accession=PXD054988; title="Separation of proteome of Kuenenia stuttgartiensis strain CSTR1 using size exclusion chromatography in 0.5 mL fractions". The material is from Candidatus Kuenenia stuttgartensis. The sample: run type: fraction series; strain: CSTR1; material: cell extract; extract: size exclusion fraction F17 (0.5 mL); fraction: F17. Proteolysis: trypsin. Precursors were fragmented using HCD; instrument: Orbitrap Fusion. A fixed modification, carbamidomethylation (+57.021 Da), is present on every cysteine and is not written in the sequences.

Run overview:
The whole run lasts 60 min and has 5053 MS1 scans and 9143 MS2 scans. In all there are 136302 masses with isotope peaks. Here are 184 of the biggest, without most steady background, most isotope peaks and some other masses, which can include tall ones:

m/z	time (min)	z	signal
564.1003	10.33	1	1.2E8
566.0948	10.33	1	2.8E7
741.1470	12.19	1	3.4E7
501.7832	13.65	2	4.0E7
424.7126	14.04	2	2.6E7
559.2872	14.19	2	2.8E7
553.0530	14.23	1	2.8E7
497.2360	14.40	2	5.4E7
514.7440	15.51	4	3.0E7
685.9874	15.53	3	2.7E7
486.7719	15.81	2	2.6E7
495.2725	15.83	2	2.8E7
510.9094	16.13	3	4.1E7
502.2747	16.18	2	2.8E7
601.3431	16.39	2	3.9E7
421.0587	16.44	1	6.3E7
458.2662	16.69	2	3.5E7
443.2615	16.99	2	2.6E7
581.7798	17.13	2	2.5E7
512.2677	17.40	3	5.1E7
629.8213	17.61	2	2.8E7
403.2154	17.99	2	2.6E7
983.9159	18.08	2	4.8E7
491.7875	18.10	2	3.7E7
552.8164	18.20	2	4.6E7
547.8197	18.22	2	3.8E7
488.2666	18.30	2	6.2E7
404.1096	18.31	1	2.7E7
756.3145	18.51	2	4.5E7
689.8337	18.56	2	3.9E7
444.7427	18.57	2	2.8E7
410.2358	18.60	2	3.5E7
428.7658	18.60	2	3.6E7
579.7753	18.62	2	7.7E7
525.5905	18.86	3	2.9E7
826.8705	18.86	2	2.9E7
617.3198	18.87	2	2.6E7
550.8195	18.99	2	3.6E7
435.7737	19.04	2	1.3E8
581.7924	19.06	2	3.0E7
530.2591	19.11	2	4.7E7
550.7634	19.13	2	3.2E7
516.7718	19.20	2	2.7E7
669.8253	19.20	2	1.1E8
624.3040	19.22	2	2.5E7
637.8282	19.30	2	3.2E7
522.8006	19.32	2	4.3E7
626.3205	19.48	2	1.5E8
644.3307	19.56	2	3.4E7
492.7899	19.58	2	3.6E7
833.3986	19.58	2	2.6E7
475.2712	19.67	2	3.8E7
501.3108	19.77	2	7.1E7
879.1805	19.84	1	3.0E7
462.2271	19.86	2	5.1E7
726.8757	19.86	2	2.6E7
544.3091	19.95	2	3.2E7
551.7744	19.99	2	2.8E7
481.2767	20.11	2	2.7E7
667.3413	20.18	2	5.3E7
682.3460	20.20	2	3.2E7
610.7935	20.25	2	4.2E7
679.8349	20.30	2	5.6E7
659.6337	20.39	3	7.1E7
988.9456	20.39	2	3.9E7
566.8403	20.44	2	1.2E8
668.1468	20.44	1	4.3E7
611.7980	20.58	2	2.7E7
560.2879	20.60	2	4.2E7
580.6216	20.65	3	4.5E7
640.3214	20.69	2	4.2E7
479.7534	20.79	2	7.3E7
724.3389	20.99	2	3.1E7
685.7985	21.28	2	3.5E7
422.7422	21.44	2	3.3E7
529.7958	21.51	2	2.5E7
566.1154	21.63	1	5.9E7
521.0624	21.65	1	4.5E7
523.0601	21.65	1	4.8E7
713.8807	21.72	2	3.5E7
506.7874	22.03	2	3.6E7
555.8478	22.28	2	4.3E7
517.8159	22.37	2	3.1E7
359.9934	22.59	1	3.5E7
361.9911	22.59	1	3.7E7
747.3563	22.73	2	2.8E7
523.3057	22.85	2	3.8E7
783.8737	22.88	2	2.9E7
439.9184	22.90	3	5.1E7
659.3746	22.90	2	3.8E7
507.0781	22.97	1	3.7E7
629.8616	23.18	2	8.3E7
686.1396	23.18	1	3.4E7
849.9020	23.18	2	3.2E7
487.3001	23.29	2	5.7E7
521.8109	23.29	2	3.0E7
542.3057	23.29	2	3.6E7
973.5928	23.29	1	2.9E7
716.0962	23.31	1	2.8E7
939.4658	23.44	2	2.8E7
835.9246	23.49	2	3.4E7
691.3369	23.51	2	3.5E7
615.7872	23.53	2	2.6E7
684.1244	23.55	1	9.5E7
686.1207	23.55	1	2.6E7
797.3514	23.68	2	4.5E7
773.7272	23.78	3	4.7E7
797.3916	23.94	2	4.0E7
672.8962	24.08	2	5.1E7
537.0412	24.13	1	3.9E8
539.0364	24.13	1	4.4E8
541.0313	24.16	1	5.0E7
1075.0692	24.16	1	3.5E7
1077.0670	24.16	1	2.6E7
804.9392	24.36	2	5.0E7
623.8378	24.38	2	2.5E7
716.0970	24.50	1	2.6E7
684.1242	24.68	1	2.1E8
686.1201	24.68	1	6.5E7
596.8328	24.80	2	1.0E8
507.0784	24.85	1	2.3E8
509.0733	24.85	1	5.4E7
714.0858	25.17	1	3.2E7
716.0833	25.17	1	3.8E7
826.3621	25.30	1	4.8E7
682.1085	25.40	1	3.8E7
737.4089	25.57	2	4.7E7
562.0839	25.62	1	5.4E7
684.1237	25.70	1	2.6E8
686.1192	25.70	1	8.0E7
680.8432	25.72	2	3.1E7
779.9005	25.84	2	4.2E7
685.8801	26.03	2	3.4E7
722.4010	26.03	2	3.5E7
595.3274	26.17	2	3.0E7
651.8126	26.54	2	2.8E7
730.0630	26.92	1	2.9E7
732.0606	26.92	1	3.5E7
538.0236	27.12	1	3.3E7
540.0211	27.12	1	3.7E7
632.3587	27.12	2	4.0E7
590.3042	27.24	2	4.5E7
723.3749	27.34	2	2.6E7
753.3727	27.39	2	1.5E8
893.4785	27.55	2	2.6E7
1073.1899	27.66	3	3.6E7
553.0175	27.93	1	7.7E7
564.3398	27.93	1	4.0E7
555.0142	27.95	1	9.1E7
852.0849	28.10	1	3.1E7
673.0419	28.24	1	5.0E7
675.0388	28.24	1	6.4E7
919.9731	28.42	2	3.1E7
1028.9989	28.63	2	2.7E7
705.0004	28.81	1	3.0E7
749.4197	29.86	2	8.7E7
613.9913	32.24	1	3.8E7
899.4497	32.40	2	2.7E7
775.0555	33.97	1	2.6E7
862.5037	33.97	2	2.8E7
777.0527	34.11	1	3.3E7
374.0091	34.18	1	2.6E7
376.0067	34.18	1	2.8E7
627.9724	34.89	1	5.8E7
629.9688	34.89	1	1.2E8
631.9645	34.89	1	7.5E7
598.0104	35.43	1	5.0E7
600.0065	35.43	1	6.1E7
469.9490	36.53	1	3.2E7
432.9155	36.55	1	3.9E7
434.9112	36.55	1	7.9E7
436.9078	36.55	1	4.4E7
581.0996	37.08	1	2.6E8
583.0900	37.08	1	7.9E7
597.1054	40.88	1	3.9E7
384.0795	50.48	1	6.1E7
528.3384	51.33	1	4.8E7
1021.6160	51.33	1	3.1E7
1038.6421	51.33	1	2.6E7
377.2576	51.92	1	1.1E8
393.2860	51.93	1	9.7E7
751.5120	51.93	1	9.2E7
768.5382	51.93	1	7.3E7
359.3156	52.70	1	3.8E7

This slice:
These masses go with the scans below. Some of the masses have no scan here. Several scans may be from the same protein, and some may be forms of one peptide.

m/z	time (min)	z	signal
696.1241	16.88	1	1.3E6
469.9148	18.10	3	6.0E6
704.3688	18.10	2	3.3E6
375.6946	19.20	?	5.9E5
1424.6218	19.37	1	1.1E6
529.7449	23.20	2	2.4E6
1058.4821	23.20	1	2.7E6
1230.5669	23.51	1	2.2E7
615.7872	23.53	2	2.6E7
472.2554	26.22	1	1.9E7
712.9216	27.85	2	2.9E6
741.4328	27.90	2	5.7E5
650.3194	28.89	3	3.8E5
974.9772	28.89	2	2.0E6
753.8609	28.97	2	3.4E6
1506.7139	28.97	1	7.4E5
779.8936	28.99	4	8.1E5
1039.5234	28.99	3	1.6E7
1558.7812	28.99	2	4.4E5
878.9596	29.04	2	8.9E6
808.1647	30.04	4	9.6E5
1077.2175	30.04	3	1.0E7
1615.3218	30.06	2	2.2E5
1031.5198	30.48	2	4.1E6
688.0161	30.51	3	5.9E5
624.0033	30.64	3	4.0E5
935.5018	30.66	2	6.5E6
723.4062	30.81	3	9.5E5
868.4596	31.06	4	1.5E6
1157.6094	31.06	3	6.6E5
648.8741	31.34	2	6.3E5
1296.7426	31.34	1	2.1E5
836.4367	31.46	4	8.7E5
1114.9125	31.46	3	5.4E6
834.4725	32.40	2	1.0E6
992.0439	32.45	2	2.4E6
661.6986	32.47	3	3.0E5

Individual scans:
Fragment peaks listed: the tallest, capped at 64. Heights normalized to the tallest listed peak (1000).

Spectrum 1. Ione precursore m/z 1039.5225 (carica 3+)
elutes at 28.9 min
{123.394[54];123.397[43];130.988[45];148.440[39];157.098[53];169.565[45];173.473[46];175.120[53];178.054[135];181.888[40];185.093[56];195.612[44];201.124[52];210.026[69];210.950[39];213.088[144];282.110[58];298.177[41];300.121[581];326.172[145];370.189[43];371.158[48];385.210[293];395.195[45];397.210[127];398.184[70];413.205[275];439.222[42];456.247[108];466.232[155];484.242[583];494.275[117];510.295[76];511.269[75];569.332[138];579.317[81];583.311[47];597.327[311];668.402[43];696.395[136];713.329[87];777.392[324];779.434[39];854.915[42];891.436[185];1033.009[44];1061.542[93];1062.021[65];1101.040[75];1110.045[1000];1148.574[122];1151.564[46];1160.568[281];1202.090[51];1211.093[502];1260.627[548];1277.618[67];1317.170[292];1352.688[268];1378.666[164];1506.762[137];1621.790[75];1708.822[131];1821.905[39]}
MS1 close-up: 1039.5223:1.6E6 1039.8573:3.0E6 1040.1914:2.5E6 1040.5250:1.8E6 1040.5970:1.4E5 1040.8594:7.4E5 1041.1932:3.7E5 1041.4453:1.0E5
Call: SPDIAIVTTPGGWISDKTESGINPGEGYVR, firm, 99%
Source protein: LL-diaminopimelate aminotransferase (dapC, Q1Q3U7, Kuenenia stuttgartiensis)
Marked peaks:
175.120: y1 +R
494.275: y4 +GYV
777.392: y7 +PGE
891.436: y8 +N
1061.542: y10 +GI
1148.574: y11 +S
1277.618: y12 +E
1378.666: y13 +T
1506.762: y14 +K
1621.790: y15 +D
1708.822: y16 +S
854.915: y16^2
1821.905: y17 +I
1033.009: y19^2 +GW
1110.045: y21^2 +PG
1160.568: y22^2 +T
1211.093: y23^2 +T
1260.627: y24^2 +V
1317.170: y25^2 +I
1352.688: y26^2 +A
185.093: b2 +SP
300.121: b3 +D
413.205: b4 +I
484.242: b5 +A
597.327: b6 +I
696.395: b7 +V
1101.040: y21-H2O^2
1151.564: y22-H2O^2
1202.090: y23-H2O^2
282.110: b3-H2O
395.195: b4-H2O
466.232: b5-H2O
579.317: b6-H2O
779.434: b8-H2O
157.098: a2
385.210: a4
456.247: a5
569.332: a6
668.402: a7
201.124: internal-VT
213.088: internal-PD
326.172: internal-PDI
397.210: internal-PDIA
398.184: internal-PGGW
510.295: internal-PDIAI
511.269: internal-PGGWI

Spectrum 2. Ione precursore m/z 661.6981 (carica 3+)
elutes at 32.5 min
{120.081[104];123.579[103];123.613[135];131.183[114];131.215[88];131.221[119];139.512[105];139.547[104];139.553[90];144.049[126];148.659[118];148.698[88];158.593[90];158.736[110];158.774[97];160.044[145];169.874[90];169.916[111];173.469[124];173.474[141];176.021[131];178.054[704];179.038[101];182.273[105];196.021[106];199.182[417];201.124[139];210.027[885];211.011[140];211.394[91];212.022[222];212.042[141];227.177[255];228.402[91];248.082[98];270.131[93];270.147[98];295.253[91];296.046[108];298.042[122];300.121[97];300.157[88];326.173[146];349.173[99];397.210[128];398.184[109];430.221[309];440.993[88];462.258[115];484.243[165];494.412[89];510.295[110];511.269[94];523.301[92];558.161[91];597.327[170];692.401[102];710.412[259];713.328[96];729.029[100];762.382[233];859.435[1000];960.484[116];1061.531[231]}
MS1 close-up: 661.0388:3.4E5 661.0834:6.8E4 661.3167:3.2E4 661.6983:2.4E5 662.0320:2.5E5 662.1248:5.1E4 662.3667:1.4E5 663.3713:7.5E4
Call: LLSPDIAIVTTPGGWISDK, good, 90%
Source protein: LL-diaminopimelate aminotransferase (dapC, Q1Q3U7, Kuenenia stuttgartiensis)
Marked peaks:
349.173: y3 +SDK
462.258: y4 +I
762.382: y7 +GGW
859.435: y8 +P
430.221: y8^2
960.484: y9 +T
1061.531: y10 +T
227.177: b2 +LL
710.412: b7
692.401: b7-H2O
199.182: a2
300.121: internal-SPD
300.157: internal-DIA
326.173: internal-PDI
397.210: internal-PDIA
398.184: internal-PGGW
510.295: internal-PDIAI
511.269: internal-PGGWI

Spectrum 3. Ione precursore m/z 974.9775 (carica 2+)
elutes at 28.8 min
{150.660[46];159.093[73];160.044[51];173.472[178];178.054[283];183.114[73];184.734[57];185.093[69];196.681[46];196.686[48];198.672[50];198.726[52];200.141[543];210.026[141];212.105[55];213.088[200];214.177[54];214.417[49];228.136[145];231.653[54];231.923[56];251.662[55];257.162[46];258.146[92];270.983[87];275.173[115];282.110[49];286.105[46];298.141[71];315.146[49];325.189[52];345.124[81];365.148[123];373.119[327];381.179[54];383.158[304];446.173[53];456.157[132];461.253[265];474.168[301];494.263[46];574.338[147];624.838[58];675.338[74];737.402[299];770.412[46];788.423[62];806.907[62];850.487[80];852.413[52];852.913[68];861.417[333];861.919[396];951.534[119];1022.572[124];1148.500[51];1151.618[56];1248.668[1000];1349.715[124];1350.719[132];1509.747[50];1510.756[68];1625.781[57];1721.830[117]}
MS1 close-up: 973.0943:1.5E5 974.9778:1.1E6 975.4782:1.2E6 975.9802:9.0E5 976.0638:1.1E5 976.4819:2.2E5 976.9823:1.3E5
Call: NLPDCTPEATIYLWQK, firm, 99%
Source protein: LL-diaminopimelate aminotransferase (dapC, Q1Q3U7, Kuenenia stuttgartiensis)
Marked peaks:
275.173: y2 +QK
461.253: y3 +W
574.338: y4 +L
737.402: y5 +Y
850.487: y6 +I
951.534: y7 +T
1022.572: y8 +A
1151.618: y9 +E
1248.668: y10 +P
624.838: y10^2
1349.715: y11 +T
1509.747: y12 +C
1721.830: y14 +PD
861.417: y14^2
228.136: b2 +NL
325.189: b3 +P
257.162: y2-H2O
258.146: y2-NH3
852.413: y14-H2O^2
852.913: y14-NH3^2
200.141: a2
185.093: internal-PD-CO
213.088: internal-PD
298.141: internal-PEA
315.146: internal-WQ
373.119: internal-PDC
474.168: internal-PDCT
675.338: internal-PEATIY
159.093: W immonium
861.919: y14^2+i
1350.719: y11+i
1510.756: y12+i

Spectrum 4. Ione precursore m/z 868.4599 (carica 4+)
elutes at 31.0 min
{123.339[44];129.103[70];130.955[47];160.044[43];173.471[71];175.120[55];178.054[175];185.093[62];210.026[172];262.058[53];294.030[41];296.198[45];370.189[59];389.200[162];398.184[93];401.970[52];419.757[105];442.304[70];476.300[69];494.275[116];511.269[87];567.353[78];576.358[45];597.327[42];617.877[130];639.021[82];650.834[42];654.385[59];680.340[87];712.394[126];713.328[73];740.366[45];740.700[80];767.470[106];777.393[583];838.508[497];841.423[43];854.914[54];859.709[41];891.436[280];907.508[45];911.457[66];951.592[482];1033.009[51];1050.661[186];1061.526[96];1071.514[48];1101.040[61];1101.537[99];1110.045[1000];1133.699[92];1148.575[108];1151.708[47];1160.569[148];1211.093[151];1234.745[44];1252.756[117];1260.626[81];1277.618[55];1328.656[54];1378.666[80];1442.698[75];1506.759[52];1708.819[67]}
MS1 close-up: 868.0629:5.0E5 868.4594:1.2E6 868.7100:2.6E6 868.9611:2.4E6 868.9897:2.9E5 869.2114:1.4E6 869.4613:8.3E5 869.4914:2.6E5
Compared with scan 1, the neutral mass is about 354.26 Da heavier. Shared peaks include scan 1's y14, y16, y16^2, y19^2, y21^2, y22^2, y23^2 and y24^2. Moved by the same mass: that scan's b3 to 654.385 (b6 here), b4 to 767.470 (b7 here), b5 to 838.508 (b8 here), b6 to 951.592 (b9 here), b7 to 1050.661 (b10 here).
Call: KLLSPDIAIVTTPGGWISDKTESGINPGEGYVR, firm, 99%
Source protein: LL-diaminopimelate aminotransferase (dapC, Q1Q3U7, Kuenenia stuttgartiensis)
Marked peaks:
175.120: y1 +R
494.275: y4 +GYV
680.340: y6 +GE
777.393: y7 +P
389.200: y7^2
891.436: y8 +N
1148.575: y11 +SGI
1277.618: y12 +E
1378.666: y13 +T
1506.759: y14 +K
1708.819: y16 +SD
854.914: y16^2
911.457: y17^2 +I
1033.009: y19^2 +GW
1110.045: y21^2 +PG
740.366: y21^3
1160.569: y22^2 +T
1211.093: y23^2 +T
1260.626: y24^2 +V
442.304: b4
654.385: b6 +PD
767.470: b7 +I
838.508: b8 +A
419.757: b8^2
951.592: b9 +I
476.300: b9^2
1050.661: b10 +V
1151.708: b11 +T
576.358: b11^2
1252.756: b12 +T
1101.040: y21-H2O^2
1101.537: y21-NH3^2
1133.699: b11-H2O
567.353: b11-H2O^2
1234.745: b12-H2O
617.877: b12-H2O^2
185.093: internal-SP
398.184: internal-PGGW
511.269: internal-PGGWI
740.700: y21^3+i

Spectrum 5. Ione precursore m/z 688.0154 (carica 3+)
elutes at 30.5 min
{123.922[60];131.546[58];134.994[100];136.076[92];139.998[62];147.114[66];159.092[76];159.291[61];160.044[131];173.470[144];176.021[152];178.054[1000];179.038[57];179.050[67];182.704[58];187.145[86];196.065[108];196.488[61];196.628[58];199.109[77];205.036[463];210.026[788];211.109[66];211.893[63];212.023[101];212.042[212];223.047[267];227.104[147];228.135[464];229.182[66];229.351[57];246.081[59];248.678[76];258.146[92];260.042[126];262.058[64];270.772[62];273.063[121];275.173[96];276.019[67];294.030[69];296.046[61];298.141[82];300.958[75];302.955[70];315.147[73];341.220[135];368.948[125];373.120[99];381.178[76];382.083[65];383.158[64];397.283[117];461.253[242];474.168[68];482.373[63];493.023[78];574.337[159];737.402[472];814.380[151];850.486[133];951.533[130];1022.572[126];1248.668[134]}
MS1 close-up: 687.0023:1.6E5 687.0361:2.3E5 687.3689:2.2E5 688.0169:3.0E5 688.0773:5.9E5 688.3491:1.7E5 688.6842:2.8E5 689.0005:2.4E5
Relative to scan 3, this peptide measures about 113.08 Da heavier. Recurring here: scan 3's y2, y3, y4, y5, y6, y7, y8 and y10. Shifted by that mass: scan 3's b2 to 341.220 (b3 here).
Call: INLPDCTPEATIYLWQK, firm, 99%
Source protein: LL-diaminopimelate aminotransferase (dapC, Q1Q3U7, Kuenenia stuttgartiensis)
Marked peaks:
147.114: y1 +K
275.173: y2 +Q
461.253: y3 +W
574.337: y4 +L
737.402: y5 +Y
850.486: y6 +I
951.533: y7 +T
1022.572: y8 +A
1248.668: y10 +PE
228.135: b2 +IN
341.220: b3 +L
814.380: b7
258.146: y2-NH3
211.109: b2-NH3
298.141: internal-PEA
373.120: internal-PDC
474.168: internal-PDCT
136.076: Y immonium
159.092: W immonium

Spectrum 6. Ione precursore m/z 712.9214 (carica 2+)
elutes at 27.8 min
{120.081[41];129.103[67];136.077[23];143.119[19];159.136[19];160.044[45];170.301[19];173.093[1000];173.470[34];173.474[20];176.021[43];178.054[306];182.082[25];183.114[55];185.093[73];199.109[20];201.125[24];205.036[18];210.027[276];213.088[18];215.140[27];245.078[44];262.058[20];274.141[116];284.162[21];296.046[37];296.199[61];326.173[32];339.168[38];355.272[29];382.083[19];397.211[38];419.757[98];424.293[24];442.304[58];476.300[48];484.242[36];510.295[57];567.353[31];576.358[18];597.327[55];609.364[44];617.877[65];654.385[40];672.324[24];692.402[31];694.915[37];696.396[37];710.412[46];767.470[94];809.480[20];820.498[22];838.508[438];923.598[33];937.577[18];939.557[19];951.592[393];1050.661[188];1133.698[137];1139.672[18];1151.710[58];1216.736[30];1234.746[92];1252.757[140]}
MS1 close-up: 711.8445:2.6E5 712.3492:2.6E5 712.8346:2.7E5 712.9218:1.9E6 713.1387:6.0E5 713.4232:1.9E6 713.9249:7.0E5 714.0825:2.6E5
Compared with scan 4, the neutral mass is about 2045.98 Da lighter. Shared peaks include scan 4's b8, b8^2, b9, b9^2, b10, b11, b11^2 and b12.
Call: KLLSPDIAIVTTPG, firm, 99%
Source protein: LL-diaminopimelate aminotransferase (dapC, Q1Q3U7, Kuenenia stuttgartiensis)
Marked peaks:
173.093: y2 +PG
274.141: y3 +T
355.272: b3 +KLL
442.304: b4 +S
654.385: b6 +PD
767.470: b7 +I
838.508: b8 +A
419.757: b8^2
951.592: b9 +I
476.300: b9^2
1050.661: b10 +V
1151.710: b11 +T
576.358: b11^2
1252.757: b12 +T
424.293: b4-H2O
820.498: b8-H2O
1133.698: b11-H2O
567.353: b11-H2O^2
1234.746: b12-H2O
617.877: b12-H2O^2
923.598: a9
183.114: internal-LS-H2O
185.093: internal-SP
199.109: internal-TP
201.125: internal-LS
213.088: internal-PD
326.173: internal-PDI
397.211: internal-PDIA
510.295: internal-PDIAI
609.364: internal-PDIAIV

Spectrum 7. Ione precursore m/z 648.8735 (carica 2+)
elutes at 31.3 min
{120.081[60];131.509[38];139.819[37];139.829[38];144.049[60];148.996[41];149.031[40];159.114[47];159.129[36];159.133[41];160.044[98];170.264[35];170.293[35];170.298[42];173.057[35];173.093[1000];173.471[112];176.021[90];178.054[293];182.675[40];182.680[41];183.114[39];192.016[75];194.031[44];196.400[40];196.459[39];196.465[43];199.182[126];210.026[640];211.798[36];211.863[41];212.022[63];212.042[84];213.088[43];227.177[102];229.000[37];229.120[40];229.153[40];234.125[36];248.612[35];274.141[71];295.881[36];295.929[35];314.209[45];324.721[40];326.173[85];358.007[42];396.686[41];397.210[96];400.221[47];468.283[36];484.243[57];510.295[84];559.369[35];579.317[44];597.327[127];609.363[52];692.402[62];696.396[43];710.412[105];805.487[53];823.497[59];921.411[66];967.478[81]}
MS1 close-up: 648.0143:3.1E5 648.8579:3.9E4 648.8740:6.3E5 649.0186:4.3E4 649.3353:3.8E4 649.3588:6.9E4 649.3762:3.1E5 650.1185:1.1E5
Against scan 6, the neutral mass is about 128.10 Da lighter. Recurring here: scan 6's y2 and y3. Shifted by that mass: that scan's b3 to 227.177 (b2 here), b4 to 314.209 (b3 here), b8 to 710.412 (b7 here), b9 to 823.497 (b8 here).
Call: LLSPDIAIVTTPG, good, 85%; alternatively LLSPDAIIVTTPG, speculative, 10%
Source protein: LL-diaminopimelate aminotransferase (dapC, Q1Q3U7, Kuenenia stuttgartiensis)
Marked peaks (first sequence):
173.093: y2 +PG
274.141: y3 +T
227.177: b2 +LL
314.209: b3 +S
710.412: b7
823.497: b8 +I
692.402: b7-H2O
805.487: b8-H2O
199.182: a2
326.173: internal-PDI
397.210: internal-PDIA
510.295: internal-PDIAI
609.363: internal-PDIAIV

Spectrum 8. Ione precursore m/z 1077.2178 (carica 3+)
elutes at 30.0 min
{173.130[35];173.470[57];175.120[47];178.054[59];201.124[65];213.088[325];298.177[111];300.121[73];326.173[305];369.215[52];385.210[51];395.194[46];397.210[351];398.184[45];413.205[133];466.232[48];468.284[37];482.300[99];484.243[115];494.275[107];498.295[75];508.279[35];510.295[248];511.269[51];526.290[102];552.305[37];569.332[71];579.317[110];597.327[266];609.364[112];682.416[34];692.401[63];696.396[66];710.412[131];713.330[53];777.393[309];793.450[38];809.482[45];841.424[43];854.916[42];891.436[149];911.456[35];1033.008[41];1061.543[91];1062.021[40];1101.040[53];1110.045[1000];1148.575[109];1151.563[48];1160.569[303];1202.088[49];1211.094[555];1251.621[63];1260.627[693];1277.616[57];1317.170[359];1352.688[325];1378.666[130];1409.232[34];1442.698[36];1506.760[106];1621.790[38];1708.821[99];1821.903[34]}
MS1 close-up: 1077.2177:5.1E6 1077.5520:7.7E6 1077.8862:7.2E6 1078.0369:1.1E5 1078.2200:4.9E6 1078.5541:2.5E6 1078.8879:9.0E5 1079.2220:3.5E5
Against scan 1, this peptide measures about 113.09 Da heavier. The peaks in common include that scan's y17, y19^2, y21^2, y22^2, y23^2, y24^2, y25^2 and y26^2. Shifted by that mass: scan 1's b2 to 298.177 (b3 here), b3 to 413.205 (b4 here), b4 to 526.290 (b5 here), b5 to 597.327 (b6 here), b6 to 710.412 (b7 here).
Call: LSPDIAIVTTPGGWISDKTESGINPGEGYVR, firm, 99%
Source protein: LL-diaminopimelate aminotransferase (dapC, Q1Q3U7, Kuenenia stuttgartiensis)
Marked peaks:
175.120: y1 +R
494.275: y4 +GYV
777.393: y7 +PGE
891.436: y8 +N
1061.543: y10 +GI
1148.575: y11 +S
1277.616: y12 +E
1378.666: y13 +T
1506.760: y14 +K
1621.790: y15 +D
1708.821: y16 +S
854.916: y16^2
1821.903: y17 +I
911.456: y17^2
1033.008: y19^2 +GW
1110.045: y21^2 +PG
1160.569: y22^2 +T
1211.094: y23^2 +T
1260.627: y24^2 +V
1317.170: y25^2 +I
1352.688: y26^2 +A
1409.232: y27^2 +I
201.124: b2 +LS
298.177: b3 +P
413.205: b4 +D
526.290: b5 +I
597.327: b6 +A
710.412: b7 +I
809.482: b8 +V
1101.040: y21-H2O^2
1151.563: y22-H2O^2
1202.088: y23-H2O^2
1251.621: y24-H2O^2
395.194: b4-H2O
508.279: b5-H2O
579.317: b6-H2O
692.401: b7-H2O
173.130: a2
385.210: a4
498.295: a5
569.332: a6
682.416: a7
213.088: internal-PD
300.121: internal-SPD
326.173: internal-PDI
397.210: internal-PDIA
398.184: internal-PGGW
510.295: internal-PDIAI
511.269: internal-PGGWI
609.364: internal-PDIAIV

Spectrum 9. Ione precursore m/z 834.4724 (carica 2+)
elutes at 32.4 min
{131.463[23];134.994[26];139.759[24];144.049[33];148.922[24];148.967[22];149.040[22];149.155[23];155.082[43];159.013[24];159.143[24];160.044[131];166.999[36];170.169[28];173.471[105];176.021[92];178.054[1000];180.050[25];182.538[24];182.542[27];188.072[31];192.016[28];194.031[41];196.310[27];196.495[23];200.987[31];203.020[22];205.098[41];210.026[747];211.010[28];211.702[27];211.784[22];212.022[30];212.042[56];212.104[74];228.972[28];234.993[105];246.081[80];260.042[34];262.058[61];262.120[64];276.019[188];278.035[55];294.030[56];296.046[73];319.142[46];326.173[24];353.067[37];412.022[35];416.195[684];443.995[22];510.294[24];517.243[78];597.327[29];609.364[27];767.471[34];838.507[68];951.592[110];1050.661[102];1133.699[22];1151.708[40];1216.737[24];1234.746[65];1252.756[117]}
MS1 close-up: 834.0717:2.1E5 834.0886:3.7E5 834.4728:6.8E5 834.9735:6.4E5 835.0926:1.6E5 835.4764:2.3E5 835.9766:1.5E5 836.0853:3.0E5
Relative to scan 6, the neutral mass is about 243.10 Da heavier. Recurring here: that scan's b7, b8, b9, b10, b11 and b12. Moved by the same mass: scan 6's y2 to 416.195 (y4 here), y3 to 517.243 (y5 here).
Call: KLLSPDIAIVTTPGGW, firm, 99%
Source protein: LL-diaminopimelate aminotransferase (dapC, Q1Q3U7, Kuenenia stuttgartiensis)
Marked peaks:
205.098: y1 +W
262.120: y2 +G
319.142: y3 +G
416.195: y4 +P
517.243: y5 +T
767.471: b7
838.507: b8 +A
951.592: b9 +I
1050.661: b10 +V
1151.708: b11 +T
1252.756: b12 +T
1133.699: b11-H2O
1234.746: b12-H2O
212.104: internal-PGG
326.173: internal-PDI
510.294: internal-PDIAI
609.364: internal-PDIAIV

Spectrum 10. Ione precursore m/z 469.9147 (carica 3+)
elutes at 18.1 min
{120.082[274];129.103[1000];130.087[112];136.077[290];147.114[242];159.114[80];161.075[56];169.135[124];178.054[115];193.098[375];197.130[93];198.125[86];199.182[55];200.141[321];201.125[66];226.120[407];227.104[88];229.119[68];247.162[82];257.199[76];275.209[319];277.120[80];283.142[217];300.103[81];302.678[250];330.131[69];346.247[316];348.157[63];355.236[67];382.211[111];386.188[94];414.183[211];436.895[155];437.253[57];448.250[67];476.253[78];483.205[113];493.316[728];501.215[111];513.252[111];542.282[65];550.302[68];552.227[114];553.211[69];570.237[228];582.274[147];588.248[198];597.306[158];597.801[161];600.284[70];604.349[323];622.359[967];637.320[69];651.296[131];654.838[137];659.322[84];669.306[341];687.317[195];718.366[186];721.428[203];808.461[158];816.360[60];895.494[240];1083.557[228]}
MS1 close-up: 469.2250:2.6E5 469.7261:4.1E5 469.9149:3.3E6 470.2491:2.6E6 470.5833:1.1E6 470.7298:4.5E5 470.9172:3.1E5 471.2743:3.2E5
Call: VPQGMSSVEFAKK, firm, 99%
Source protein: LL-diaminopimelate aminotransferase (dapC, Q1Q3U7, Kuenenia stuttgartiensis)
Marked peaks:
147.114: y1 +K
275.209: y2 +K
346.247: y3 +A
493.316: y4 +F
247.162: y4^2
622.359: y5 +E
721.428: y6 +V
808.461: y7 +S
895.494: y8 +S
448.250: y8^2
1083.557: y10 +GM
542.282: y10^2
654.838: y12^2 +PQ
436.895: y12^3
197.130: b2 +VP
382.211: b4 +QG
513.252: b5 +M
600.284: b6 +S
687.317: b7 +S
129.103: y1-H2O
130.087: y1-NH3
257.199: y2-H2O
604.349: y5-H2O
302.678: y5-H2O^2
597.306: y11-H2O^2
597.801: y11-NH3^2
582.274: b6-H2O
669.306: b7-H2O
169.135: a2
659.322: a7
198.125: internal-PQ-CO
200.141: internal-AK
201.125: internal-VE-CO
226.120: internal-PQ
229.119: internal-VE
277.120: internal-EF
283.142: internal-PQG
348.157: internal-EFA
414.183: internal-PQGM
476.253: internal-EFAK
501.215: internal-PQGMS
588.248: internal-PQGMSS
120.082: F immonium

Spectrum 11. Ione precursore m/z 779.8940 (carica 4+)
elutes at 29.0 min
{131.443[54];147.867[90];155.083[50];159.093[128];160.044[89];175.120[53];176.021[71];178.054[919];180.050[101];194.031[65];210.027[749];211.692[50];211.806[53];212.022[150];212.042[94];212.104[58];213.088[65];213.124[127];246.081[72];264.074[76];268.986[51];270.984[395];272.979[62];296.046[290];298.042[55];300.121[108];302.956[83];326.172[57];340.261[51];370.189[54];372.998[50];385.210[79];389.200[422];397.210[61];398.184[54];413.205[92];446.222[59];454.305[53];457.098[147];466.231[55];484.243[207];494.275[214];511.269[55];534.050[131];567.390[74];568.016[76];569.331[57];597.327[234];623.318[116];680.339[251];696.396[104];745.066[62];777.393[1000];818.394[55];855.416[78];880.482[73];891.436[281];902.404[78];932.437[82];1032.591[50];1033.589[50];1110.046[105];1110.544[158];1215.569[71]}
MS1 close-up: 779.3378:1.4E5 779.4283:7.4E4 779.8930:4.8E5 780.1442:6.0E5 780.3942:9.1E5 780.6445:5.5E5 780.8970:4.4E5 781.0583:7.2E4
The same neutral mass as scan 1, at another charge and at about the same time. Recurring here: that scan's b5, b6, b7, y1, y4, y7, y8 and y21^2.
Call: SPDIAIVTTPGGWISDKTESGINPGEGYVR, good, 90%
Source protein: LL-diaminopimelate aminotransferase (dapC, Q1Q3U7, Kuenenia stuttgartiensis)
Marked peaks:
175.120: y1 +R
494.275: y4 +GYV
623.318: y5 +E
680.339: y6 +G
777.393: y7 +P
389.200: y7^2
891.436: y8 +N
446.222: y8^2
1110.046: y21^2
300.121: b3 +SPD
413.205: b4 +I
484.243: b5 +A
597.327: b6 +I
696.396: b7 +V
466.231: b5-H2O
880.482: b9-H2O
385.210: a4
569.331: a6
212.104: internal-PGG
326.172: internal-PDI
397.210: internal-PDIA
398.184: internal-PGGW
511.269: internal-PGGWI
159.093: W immonium
1110.544: y21^2+i

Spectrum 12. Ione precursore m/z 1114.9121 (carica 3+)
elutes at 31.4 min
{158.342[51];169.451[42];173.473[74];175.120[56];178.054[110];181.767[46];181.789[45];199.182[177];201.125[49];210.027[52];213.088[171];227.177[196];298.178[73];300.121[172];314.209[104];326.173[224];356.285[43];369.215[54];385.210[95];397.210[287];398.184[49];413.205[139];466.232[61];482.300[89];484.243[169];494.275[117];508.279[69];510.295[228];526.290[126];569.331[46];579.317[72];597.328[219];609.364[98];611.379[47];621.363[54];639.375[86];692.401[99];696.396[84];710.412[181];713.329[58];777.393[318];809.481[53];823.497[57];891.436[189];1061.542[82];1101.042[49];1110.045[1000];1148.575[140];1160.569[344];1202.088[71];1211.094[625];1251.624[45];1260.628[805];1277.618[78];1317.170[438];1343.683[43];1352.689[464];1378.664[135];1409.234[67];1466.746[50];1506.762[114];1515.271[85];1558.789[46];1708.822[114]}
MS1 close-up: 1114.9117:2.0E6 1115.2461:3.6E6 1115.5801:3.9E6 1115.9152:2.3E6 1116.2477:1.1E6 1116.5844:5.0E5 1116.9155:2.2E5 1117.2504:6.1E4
Compared with scan 8, this peptide measures about 113.08 Da heavier. Recurring here: scan 8's y16, y21^2, y22^2, y23^2, y24^2, y25^2, y26^2 and y27^2. Shifted by that mass: that scan's b2 to 314.209 (b3 here), b4 to 526.290 (b5 here), b5 to 639.375 (b6 here), b6 to 710.412 (b7 here), b7 to 823.497 (b8 here).
Call: LLSPDIAIVTTPGGWISDKTESGINPGEGYVR, firm, 99%
Source protein: LL-diaminopimelate aminotransferase (dapC, Q1Q3U7, Kuenenia stuttgartiensis)
Marked peaks:
175.120: y1 +R
494.275: y4 +GYV
777.393: y7 +PGE
891.436: y8 +N
1061.542: y10 +GI
1148.575: y11 +S
1277.618: y12 +E
1378.664: y13 +T
1506.762: y14 +K
1708.822: y16 +SD
1110.045: y21^2
1160.569: y22^2 +T
1211.094: y23^2 +T
1260.628: y24^2 +V
1317.170: y25^2 +I
1352.689: y26^2 +A
1409.234: y27^2 +I
1466.746: y28^2 +D
1515.271: y29^2 +P
1558.789: y30^2 +S
227.177: b2 +LL
314.209: b3 +S
526.290: b5 +PD
639.375: b6 +I
710.412: b7 +A
823.497: b8 +I
1101.042: y21-H2O^2
1202.088: y23-H2O^2
1251.624: y24-H2O^2
1343.683: y26-H2O^2
508.279: b5-H2O
621.363: b6-H2O
692.401: b7-H2O
199.182: a2
611.379: a6
201.125: internal-LS
213.088: internal-PD
298.178: internal-LSP
300.121: internal-SPD
326.173: internal-PDI
397.210: internal-PDIA
398.184: internal-PGGW
413.205: internal-LSPD
510.295: internal-PDIAI
609.364: internal-PDIAIV

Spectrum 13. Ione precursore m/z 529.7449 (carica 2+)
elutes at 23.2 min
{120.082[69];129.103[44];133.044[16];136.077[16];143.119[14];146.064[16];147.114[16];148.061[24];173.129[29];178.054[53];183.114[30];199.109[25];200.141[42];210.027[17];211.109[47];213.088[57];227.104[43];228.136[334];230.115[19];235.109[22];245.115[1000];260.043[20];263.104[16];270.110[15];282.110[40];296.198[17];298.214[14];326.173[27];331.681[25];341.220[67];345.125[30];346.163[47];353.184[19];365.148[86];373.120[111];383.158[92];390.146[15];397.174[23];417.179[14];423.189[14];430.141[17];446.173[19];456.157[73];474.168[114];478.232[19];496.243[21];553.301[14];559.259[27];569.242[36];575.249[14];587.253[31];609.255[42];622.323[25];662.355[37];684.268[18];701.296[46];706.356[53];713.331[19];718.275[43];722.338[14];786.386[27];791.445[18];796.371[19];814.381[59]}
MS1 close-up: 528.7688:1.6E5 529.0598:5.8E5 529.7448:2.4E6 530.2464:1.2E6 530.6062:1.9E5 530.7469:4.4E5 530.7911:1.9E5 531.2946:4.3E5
Against scan 5, this peptide measures about 1003.55 Da lighter. The peaks in common include scan 5's b2, b3 and b7. Moved by the same mass: that scan's y10 to 245.115 (y2 here).
Call: INLPDCTPE, firm, 99%
Source protein: LL-diaminopimelate aminotransferase (dapC, Q1Q3U7, Kuenenia stuttgartiensis)
Marked peaks:
148.061: y1 +E
245.115: y2 +P
346.163: y3 +T
718.275: y6 +PDC
228.136: b2 +IN
341.220: b3 +L
553.301: b5 +PD
713.331: b6 +C
814.381: b7 +T
227.104: y2-H2O
211.109: b2-NH3
796.371: b7-H2O
200.141: a2
786.386: a7
199.109: internal-TP
213.088: internal-PD
326.173: internal-LPD
373.120: internal-PDC
474.168: internal-PDCT
133.044: C(cam) immonium

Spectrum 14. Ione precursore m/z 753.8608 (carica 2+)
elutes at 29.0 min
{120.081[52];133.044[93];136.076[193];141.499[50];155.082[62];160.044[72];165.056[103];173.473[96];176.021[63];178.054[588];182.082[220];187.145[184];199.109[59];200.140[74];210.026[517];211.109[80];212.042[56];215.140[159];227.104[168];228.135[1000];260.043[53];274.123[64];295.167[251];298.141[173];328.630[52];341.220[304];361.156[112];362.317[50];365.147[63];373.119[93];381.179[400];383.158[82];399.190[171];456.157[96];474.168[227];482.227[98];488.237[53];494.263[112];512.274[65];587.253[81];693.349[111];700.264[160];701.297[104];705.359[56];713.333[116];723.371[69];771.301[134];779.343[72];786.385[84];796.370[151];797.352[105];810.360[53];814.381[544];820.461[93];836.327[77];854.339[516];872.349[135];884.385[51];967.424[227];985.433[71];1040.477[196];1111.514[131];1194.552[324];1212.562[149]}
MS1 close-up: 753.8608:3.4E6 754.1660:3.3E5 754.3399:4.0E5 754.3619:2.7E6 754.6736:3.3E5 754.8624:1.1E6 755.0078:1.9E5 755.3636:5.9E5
Against scan 13, this peptide measures about 448.23 Da heavier. The peaks in common include that scan's b2, b3, b6 and b7. Moved by the same mass: that scan's y2 to 693.349 (y6 here).
Call: INLPDCTPEATIY, firm, 99%
Source protein: LL-diaminopimelate aminotransferase (dapC, Q1Q3U7, Kuenenia stuttgartiensis)
Marked peaks:
182.082: y1 +Y
295.167: y2 +I
693.349: y6
228.135: b2 +IN
341.220: b3 +L
713.333: b6 +PDC
814.381: b7 +T
1040.477: b9 +PE
1111.514: b10 +A
1212.562: b11 +T
211.109: b2-NH3
796.370: b7-H2O
797.352: b7-NH3
1194.552: b11-H2O
200.140: a2
786.385: a7
298.141: internal-PEA
373.119: internal-PDC
399.190: internal-TPEA
474.168: internal-PDCT
512.274: internal-PEATI
700.264: internal-PDCTPE
133.044: C(cam) immonium
136.076: Y immonium

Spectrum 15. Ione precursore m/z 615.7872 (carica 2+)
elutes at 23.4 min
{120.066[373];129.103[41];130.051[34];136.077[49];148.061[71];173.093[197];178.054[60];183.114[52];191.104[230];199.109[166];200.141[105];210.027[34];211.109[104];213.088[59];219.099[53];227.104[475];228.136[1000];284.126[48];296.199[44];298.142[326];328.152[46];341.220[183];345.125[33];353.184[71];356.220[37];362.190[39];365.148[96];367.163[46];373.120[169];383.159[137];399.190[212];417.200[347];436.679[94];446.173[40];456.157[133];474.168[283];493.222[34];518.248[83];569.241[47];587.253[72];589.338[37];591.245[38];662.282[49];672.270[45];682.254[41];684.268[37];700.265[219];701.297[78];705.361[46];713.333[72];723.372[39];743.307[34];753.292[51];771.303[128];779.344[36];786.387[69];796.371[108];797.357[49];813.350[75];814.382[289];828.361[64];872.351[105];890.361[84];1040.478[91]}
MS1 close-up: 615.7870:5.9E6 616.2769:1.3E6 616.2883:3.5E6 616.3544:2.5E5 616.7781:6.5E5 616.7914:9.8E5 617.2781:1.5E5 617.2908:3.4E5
Compared with scan 13, the neutral mass is about 172.08 Da heavier. Shared peaks include that scan's b2, b3, b6 and b7. Shifted by that mass: that scan's y2 to 417.200 (y4 here), y3 to 518.248 (y5 here), y6 to 890.361 (y8 here).
Call: INLPDCTPEAT, firm, 99%
Source protein: LL-diaminopimelate aminotransferase (dapC, Q1Q3U7, Kuenenia stuttgartiensis)
Marked peaks:
120.066: y1 +T
191.104: y2 +A
417.200: y4 +PE
518.248: y5 +T
890.361: y8 +PDC
228.136: b2 +IN
341.220: b3 +L
713.333: b6 +PDC
814.382: b7 +T
1040.478: b9 +PE
173.093: y2-H2O
399.190: y4-H2O
872.351: y8-H2O
211.109: b2-NH3
796.371: b7-H2O
797.357: b7-NH3
200.141: a2
786.387: a7
199.109: internal-TP
213.088: internal-PD
227.104: internal-PE
298.142: internal-PEA
328.152: internal-TPE
373.120: internal-PDC
474.168: internal-PDCT
700.265: internal-PDCTPE

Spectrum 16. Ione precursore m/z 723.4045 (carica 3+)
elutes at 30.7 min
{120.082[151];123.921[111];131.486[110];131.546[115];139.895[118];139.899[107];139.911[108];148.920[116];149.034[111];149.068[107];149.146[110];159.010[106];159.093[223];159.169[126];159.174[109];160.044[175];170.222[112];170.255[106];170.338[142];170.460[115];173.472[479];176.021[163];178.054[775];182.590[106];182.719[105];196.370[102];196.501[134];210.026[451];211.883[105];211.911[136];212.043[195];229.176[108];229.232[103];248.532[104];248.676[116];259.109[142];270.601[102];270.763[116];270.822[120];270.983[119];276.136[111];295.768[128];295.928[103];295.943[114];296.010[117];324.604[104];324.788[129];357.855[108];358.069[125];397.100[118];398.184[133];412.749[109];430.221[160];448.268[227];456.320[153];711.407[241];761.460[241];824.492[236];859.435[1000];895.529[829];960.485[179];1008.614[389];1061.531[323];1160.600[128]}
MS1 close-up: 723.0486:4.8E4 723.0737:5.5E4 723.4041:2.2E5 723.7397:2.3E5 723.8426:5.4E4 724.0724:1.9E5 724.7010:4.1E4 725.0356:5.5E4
Call: unknown

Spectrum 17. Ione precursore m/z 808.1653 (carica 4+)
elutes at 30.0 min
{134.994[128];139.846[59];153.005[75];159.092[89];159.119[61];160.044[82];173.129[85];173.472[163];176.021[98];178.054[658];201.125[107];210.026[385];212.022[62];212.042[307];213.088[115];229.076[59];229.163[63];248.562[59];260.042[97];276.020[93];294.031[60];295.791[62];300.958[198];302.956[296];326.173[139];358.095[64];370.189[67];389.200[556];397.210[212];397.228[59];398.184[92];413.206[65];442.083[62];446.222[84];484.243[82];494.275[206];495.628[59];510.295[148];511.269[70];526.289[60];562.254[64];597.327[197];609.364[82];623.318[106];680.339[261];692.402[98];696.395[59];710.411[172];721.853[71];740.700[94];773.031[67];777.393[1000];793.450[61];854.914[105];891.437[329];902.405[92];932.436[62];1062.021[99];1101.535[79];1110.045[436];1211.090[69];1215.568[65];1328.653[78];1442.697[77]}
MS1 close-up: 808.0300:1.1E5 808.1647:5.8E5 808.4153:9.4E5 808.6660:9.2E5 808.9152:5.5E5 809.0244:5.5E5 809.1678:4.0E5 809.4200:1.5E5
The same neutral mass as scan 8, in a different charge state and at about the same time. The peaks in common include scan 8's b6, b7, y4, y7, y8, y16^2, y21^2 and y23^2.
Call: LSPDIAIVTTPGGWISDKTESGINPGEGYVR, good, 90%
Source protein: LL-diaminopimelate aminotransferase (dapC, Q1Q3U7, Kuenenia stuttgartiensis)
Marked peaks:
494.275: y4
623.318: y5 +E
680.339: y6 +G
777.393: y7 +P
389.200: y7^2
891.437: y8 +N
446.222: y8^2
854.914: y16^2
1110.045: y21^2
1211.090: y23^2 +TT
201.125: b2 +LS
413.206: b4 +PD
526.289: b5 +I
597.327: b6 +A
710.411: b7 +I
1101.535: y21-NH3^2
692.402: b7-H2O
173.129: a2
213.088: internal-PD
326.173: internal-PDI
397.210: internal-PDIA
398.184: internal-PGGW
510.295: internal-PDIAI
511.269: internal-PGGWI
609.364: internal-PDIAIV
159.092: W immonium

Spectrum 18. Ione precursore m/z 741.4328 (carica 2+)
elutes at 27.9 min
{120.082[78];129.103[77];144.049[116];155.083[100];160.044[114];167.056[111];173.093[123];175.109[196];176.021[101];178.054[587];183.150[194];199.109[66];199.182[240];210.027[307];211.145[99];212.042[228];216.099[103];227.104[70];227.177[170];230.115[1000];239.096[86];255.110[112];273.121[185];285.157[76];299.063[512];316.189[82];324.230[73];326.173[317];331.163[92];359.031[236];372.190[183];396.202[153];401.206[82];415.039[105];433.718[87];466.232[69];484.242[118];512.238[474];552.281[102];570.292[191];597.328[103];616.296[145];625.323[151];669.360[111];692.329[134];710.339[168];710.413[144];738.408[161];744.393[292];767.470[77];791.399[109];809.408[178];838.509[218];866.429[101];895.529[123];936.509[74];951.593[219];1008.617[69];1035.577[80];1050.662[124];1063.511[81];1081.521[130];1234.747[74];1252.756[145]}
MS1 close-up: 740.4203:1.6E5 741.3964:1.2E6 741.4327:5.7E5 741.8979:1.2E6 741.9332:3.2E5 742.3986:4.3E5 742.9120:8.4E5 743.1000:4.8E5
Compared with scan 6, the neutral mass is about 57.02 Da heavier. Recurring here: scan 6's b7, b8, b9, b10 and b12. Shifted by that mass: that scan's y2 to 230.115 (y3 here), y3 to 331.163 (y4 here).
Call: KLLSPDIAIVTTPGG, good, 90%
Source protein: LL-diaminopimelate aminotransferase (dapC, Q1Q3U7, Kuenenia stuttgartiensis)
Marked peaks:
230.115: y3 +PGG
331.163: y4 +T
767.470: b7
838.509: b8 +A
951.593: b9 +I
1050.662: b10 +V
1252.756: b12 +TT
1234.747: b12-H2O

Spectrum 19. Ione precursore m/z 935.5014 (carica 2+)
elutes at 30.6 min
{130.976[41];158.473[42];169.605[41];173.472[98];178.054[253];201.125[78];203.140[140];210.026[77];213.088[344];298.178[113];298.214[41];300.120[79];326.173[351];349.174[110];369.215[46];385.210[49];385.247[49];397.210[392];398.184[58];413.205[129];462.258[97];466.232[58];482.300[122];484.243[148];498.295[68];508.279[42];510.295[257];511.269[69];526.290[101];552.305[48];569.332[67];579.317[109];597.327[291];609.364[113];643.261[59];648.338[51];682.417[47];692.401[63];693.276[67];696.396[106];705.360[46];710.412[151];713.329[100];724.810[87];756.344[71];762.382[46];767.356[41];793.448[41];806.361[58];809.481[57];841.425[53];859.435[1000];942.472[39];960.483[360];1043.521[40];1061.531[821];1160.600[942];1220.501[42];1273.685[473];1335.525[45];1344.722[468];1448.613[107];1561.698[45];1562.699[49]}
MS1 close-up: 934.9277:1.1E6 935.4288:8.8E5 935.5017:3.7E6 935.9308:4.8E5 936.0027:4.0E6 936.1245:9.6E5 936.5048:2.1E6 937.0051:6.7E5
Relative to scan 2, the neutral mass is about 113.08 Da lighter. Shared peaks include that scan's y3, y4, y7, y8, y9 and y10. Moved by the same mass: that scan's b7 to 597.327 (b6 here).
Call: LSPDIAIVTTPGGWISDK, firm, 99%
Source protein: LL-diaminopimelate aminotransferase (dapC, Q1Q3U7, Kuenenia stuttgartiensis)
Marked peaks:
349.174: y3 +SDK
462.258: y4 +I
648.338: y5 +W
705.360: y6 +G
762.382: y7 +G
859.435: y8 +P
960.483: y9 +T
1061.531: y10 +T
1160.600: y11 +V
1273.685: y12 +I
1344.722: y13 +A
201.125: b2 +LS
298.178: b3 +P
413.205: b4 +D
526.290: b5 +I
597.327: b6 +A
710.412: b7 +I
809.481: b8 +V
841.425: y8-H2O
942.472: y9-H2O
1043.521: y10-H2O
508.279: b5-H2O
579.317: b6-H2O
692.401: b7-H2O
385.210: a4
498.295: a5
569.332: a6
682.417: a7
213.088: internal-PD
298.214: internal-IAI
300.120: internal-SPD
326.173: internal-PDI
385.247: internal-AIVT
397.210: internal-PDIA
398.184: internal-PGGW
510.295: internal-PDIAI
511.269: internal-PGGWI
609.364: internal-PDIAIV

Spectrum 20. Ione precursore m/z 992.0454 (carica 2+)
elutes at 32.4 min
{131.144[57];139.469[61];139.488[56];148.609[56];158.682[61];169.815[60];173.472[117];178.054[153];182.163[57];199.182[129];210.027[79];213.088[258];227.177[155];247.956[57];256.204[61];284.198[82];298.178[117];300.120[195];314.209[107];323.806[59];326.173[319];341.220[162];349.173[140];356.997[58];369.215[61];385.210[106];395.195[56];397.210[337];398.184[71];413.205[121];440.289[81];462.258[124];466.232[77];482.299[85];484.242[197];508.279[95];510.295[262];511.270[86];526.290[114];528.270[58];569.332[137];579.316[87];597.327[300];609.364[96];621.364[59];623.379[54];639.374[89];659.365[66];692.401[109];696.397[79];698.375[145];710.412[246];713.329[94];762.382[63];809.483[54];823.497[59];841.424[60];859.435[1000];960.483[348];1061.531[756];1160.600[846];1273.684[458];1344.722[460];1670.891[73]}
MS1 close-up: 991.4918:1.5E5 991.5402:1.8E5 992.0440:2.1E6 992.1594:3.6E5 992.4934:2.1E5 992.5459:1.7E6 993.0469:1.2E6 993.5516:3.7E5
The same neutral mass as scan 2, at another charge and at about the same time. Recurring here: scan 2's b2, b7, y3, y4, y7, y8, y9 and y10.
Call: LLSPDIAIVTTPGGWISDK, firm, 99%
Source protein: LL-diaminopimelate aminotransferase (dapC, Q1Q3U7, Kuenenia stuttgartiensis)
Marked peaks:
349.173: y3 +SDK
462.258: y4 +I
762.382: y7 +GGW
859.435: y8 +P
960.483: y9 +T
1061.531: y10 +T
1160.600: y11 +V
1273.684: y12 +I
1344.722: y13 +A
227.177: b2 +LL
314.209: b3 +S
526.290: b5 +PD
639.374: b6 +I
710.412: b7 +A
823.497: b8 +I
841.424: y8-H2O
508.279: b5-H2O
621.364: b6-H2O
692.401: b7-H2O
199.182: a2
213.088: internal-PD
284.198: internal-AIV
298.178: internal-LSP
300.120: internal-SPD
326.173: internal-PDI
397.210: internal-PDIA
398.184: internal-PGGW
413.205: internal-LSPD
510.295: internal-PDIAI
511.270: internal-PGGWI
609.364: internal-PDIAIV

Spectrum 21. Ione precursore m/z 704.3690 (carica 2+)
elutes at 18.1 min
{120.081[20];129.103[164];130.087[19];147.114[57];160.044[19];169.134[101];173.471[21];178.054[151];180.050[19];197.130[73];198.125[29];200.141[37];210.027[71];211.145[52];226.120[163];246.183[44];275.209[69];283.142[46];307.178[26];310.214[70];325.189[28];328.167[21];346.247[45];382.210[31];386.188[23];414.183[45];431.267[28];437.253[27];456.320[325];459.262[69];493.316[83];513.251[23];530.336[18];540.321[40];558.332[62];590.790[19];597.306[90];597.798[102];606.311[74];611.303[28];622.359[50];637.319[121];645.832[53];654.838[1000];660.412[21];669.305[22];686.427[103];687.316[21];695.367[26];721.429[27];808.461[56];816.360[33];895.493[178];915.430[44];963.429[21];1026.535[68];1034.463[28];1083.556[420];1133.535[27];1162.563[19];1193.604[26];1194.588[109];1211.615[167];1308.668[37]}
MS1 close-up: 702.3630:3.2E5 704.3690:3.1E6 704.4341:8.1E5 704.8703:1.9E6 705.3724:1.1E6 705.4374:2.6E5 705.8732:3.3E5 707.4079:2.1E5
The same neutral mass as scan 10, in a different charge state and at about the same time. Shared peaks include that scan's y3, y4, y5, y6, y7, y8, y10 and y12^2.
Call: VPQGMSSVEFAKK, firm, 99%
Source protein: LL-diaminopimelate aminotransferase (dapC, Q1Q3U7, Kuenenia stuttgartiensis)
Marked peaks:
147.114: y1 +K
275.209: y2 +K
346.247: y3 +A
493.316: y4 +F
622.359: y5 +E
721.429: y6 +V
808.461: y7 +S
895.493: y8 +S
1026.535: y9 +M
1083.556: y10 +G
1211.615: y11 +Q
606.311: y11^2
1308.668: y12 +P
654.838: y12^2
197.130: b2 +VP
325.189: b3 +Q
382.210: b4 +G
513.251: b5 +M
687.316: b7 +SS
915.430: b9 +VE
1133.535: b11 +FA
129.103: y1-H2O
130.087: y1-NH3
1193.604: y11-H2O
1194.588: y11-NH3
597.306: y11-H2O^2
597.798: y11-NH3^2
645.832: y12-H2O^2
307.178: b3-H2O
669.305: b7-H2O
169.134: a2
695.367: precursor-H2O^2
198.125: internal-PQ-CO
200.141: internal-AK
226.120: internal-PQ
283.142: internal-PQG
414.183: internal-PQGM
120.081: F immonium

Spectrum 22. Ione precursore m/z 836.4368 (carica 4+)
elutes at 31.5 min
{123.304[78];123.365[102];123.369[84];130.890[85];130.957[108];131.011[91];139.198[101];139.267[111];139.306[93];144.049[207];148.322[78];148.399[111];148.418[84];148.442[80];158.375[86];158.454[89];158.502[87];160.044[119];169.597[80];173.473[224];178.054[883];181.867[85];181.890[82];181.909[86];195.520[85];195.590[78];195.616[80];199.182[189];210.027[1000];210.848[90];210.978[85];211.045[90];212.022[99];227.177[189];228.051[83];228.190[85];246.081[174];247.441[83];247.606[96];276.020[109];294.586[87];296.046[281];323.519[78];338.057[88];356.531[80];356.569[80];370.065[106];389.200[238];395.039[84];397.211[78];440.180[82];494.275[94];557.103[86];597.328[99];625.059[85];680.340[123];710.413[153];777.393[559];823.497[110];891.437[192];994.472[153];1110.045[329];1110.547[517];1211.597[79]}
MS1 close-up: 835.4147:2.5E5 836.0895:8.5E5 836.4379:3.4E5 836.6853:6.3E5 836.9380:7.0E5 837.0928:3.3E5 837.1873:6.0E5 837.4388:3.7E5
Same neutral mass as scan 12, in a different charge state and at about the same time. Shared peaks include that scan's b2, b7, b8, y4, y7, y8 and y21^2.
Call: LLSPDIAIVTTPGGWISDKTESGINPGEGYVR, good, 90%
Source protein: LL-diaminopimelate aminotransferase (dapC, Q1Q3U7, Kuenenia stuttgartiensis)
Marked peaks:
494.275: y4
680.340: y6 +GE
777.393: y7 +P
389.200: y7^2
891.437: y8 +N
1110.045: y21^2
227.177: b2 +LL
710.413: b7
823.497: b8 +I
199.182: a2
397.211: internal-PDIA
1110.547: y21^2+i

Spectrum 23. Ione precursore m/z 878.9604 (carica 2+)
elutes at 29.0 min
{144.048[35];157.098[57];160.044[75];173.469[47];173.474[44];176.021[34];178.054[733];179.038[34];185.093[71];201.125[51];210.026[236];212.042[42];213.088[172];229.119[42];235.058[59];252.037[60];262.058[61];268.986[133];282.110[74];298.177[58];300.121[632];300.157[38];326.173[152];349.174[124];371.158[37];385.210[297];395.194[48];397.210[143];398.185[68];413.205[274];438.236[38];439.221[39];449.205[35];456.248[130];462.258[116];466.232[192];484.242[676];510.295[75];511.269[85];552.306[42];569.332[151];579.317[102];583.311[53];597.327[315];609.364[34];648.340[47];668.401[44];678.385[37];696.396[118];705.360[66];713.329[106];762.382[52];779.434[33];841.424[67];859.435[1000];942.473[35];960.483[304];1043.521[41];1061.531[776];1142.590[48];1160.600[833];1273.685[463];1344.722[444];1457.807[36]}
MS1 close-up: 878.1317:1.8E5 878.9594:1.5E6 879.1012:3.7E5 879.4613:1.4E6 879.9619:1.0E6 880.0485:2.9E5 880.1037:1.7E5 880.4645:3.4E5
Relative to scan 19, this peptide measures about 113.08 Da lighter. Recurring here: that scan's y6, y7, y8, y9, y10, y11, y12 and y13. Shifted by that mass: scan 19's b3 to 185.093 (b2 here), b4 to 300.121 (b3 here), b5 to 413.205 (b4 here), b6 to 484.242 (b5 here), b7 to 597.327 (b6 here).
Call: SPDIAIVTTPGGWISDK, firm, 99%
Source protein: LL-diaminopimelate aminotransferase (dapC, Q1Q3U7, Kuenenia stuttgartiensis)
Marked peaks:
349.174: y3 +SDK
462.258: y4 +I
648.340: y5 +W
705.360: y6 +G
762.382: y7 +G
859.435: y8 +P
960.483: y9 +T
1061.531: y10 +T
1160.600: y11 +V
1273.685: y12 +I
1344.722: y13 +A
1457.807: y14 +I
185.093: b2 +SP
300.121: b3 +D
413.205: b4 +I
484.242: b5 +A
597.327: b6 +I
696.396: b7 +V
841.424: y8-H2O
942.473: y9-H2O
1043.521: y10-H2O
1142.590: y11-H2O
282.110: b3-H2O
395.194: b4-H2O
466.232: b5-H2O
579.317: b6-H2O
678.385: b7-H2O
779.434: b8-H2O
157.098: a2
385.210: a4
456.248: a5
569.332: a6
668.401: a7
201.125: internal-VT
213.088: internal-PD
229.119: internal-DI
300.157: internal-DIA
326.173: internal-PDI
397.210: internal-PDIA
398.185: internal-PGGW
510.295: internal-PDIAI
511.269: internal-PGGWI
609.364: internal-PDIAIV

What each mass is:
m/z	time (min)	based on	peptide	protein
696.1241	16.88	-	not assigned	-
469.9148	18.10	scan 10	VPQGMSSVEFAKK	dapC
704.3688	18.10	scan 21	VPQGMSSVEFAKK	dapC
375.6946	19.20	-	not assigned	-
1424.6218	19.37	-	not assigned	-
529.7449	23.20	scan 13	INLPDCTPE	dapC
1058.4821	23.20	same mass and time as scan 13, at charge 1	INLPDCTPE	dapC
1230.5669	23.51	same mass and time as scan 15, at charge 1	INLPDCTPEAT	dapC
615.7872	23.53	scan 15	INLPDCTPEAT	dapC
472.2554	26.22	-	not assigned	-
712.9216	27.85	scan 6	KLLSPDIAIVTTPG	dapC
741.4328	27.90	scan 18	KLLSPDIAIVTTPGG	dapC
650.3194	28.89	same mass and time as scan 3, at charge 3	NLPDCTPEATIYLWQK	dapC
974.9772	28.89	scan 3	NLPDCTPEATIYLWQK	dapC
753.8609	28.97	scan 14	INLPDCTPEATIY	dapC
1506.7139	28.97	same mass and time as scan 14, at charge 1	INLPDCTPEATIY	dapC
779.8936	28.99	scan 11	SPDIAIVTTPGGWISDKTESGINPGEGYVR	dapC
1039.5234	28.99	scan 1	SPDIAIVTTPGGWISDKTESGINPGEGYVR	dapC
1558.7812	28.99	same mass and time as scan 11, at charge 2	SPDIAIVTTPGGWISDKTESGINPGEGYVR	dapC
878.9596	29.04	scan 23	SPDIAIVTTPGGWISDK	dapC
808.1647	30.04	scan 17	LSPDIAIVTTPGGWISDKTESGINPGEGYVR	dapC
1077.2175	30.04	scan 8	LSPDIAIVTTPGGWISDKTESGINPGEGYVR	dapC
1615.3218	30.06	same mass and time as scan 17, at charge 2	LSPDIAIVTTPGGWISDKTESGINPGEGYVR	dapC
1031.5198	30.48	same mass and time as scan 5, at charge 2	INLPDCTPEATIYLWQK	dapC
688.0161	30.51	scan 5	INLPDCTPEATIYLWQK	dapC
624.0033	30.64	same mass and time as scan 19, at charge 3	LSPDIAIVTTPGGWISDK	dapC
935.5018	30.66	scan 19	LSPDIAIVTTPGGWISDK	dapC
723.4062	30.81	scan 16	not assigned	-
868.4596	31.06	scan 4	KLLSPDIAIVTTPGGWISDKTESGINPGEGYVR	dapC
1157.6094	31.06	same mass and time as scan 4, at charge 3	KLLSPDIAIVTTPGGWISDKTESGINPGEGYVR	dapC
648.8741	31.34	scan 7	LLSPDIAIVTTPG	dapC
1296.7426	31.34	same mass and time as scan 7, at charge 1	LLSPDIAIVTTPG	dapC
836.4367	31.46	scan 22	LLSPDIAIVTTPGGWISDKTESGINPGEGYVR	dapC
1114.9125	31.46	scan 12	LLSPDIAIVTTPGGWISDKTESGINPGEGYVR	dapC
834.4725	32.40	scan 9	KLLSPDIAIVTTPGGW	dapC
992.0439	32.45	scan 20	LLSPDIAIVTTPGGWISDK	dapC
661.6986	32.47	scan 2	LLSPDIAIVTTPGGWISDK	dapC

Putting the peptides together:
- Scans 1, 2, 3, 4, 5, 6, 7, 8, 9, 10, 11, 12, 13, 14, 15, 17, 18, 19, 20, 21, 22 and 23: 17 peptides of LL-diaminopimelate aminotransferase (dapC, Q1Q3U7, Kuenenia stuttgartiensis). These scans cover residues 309-370 of its 395 residues.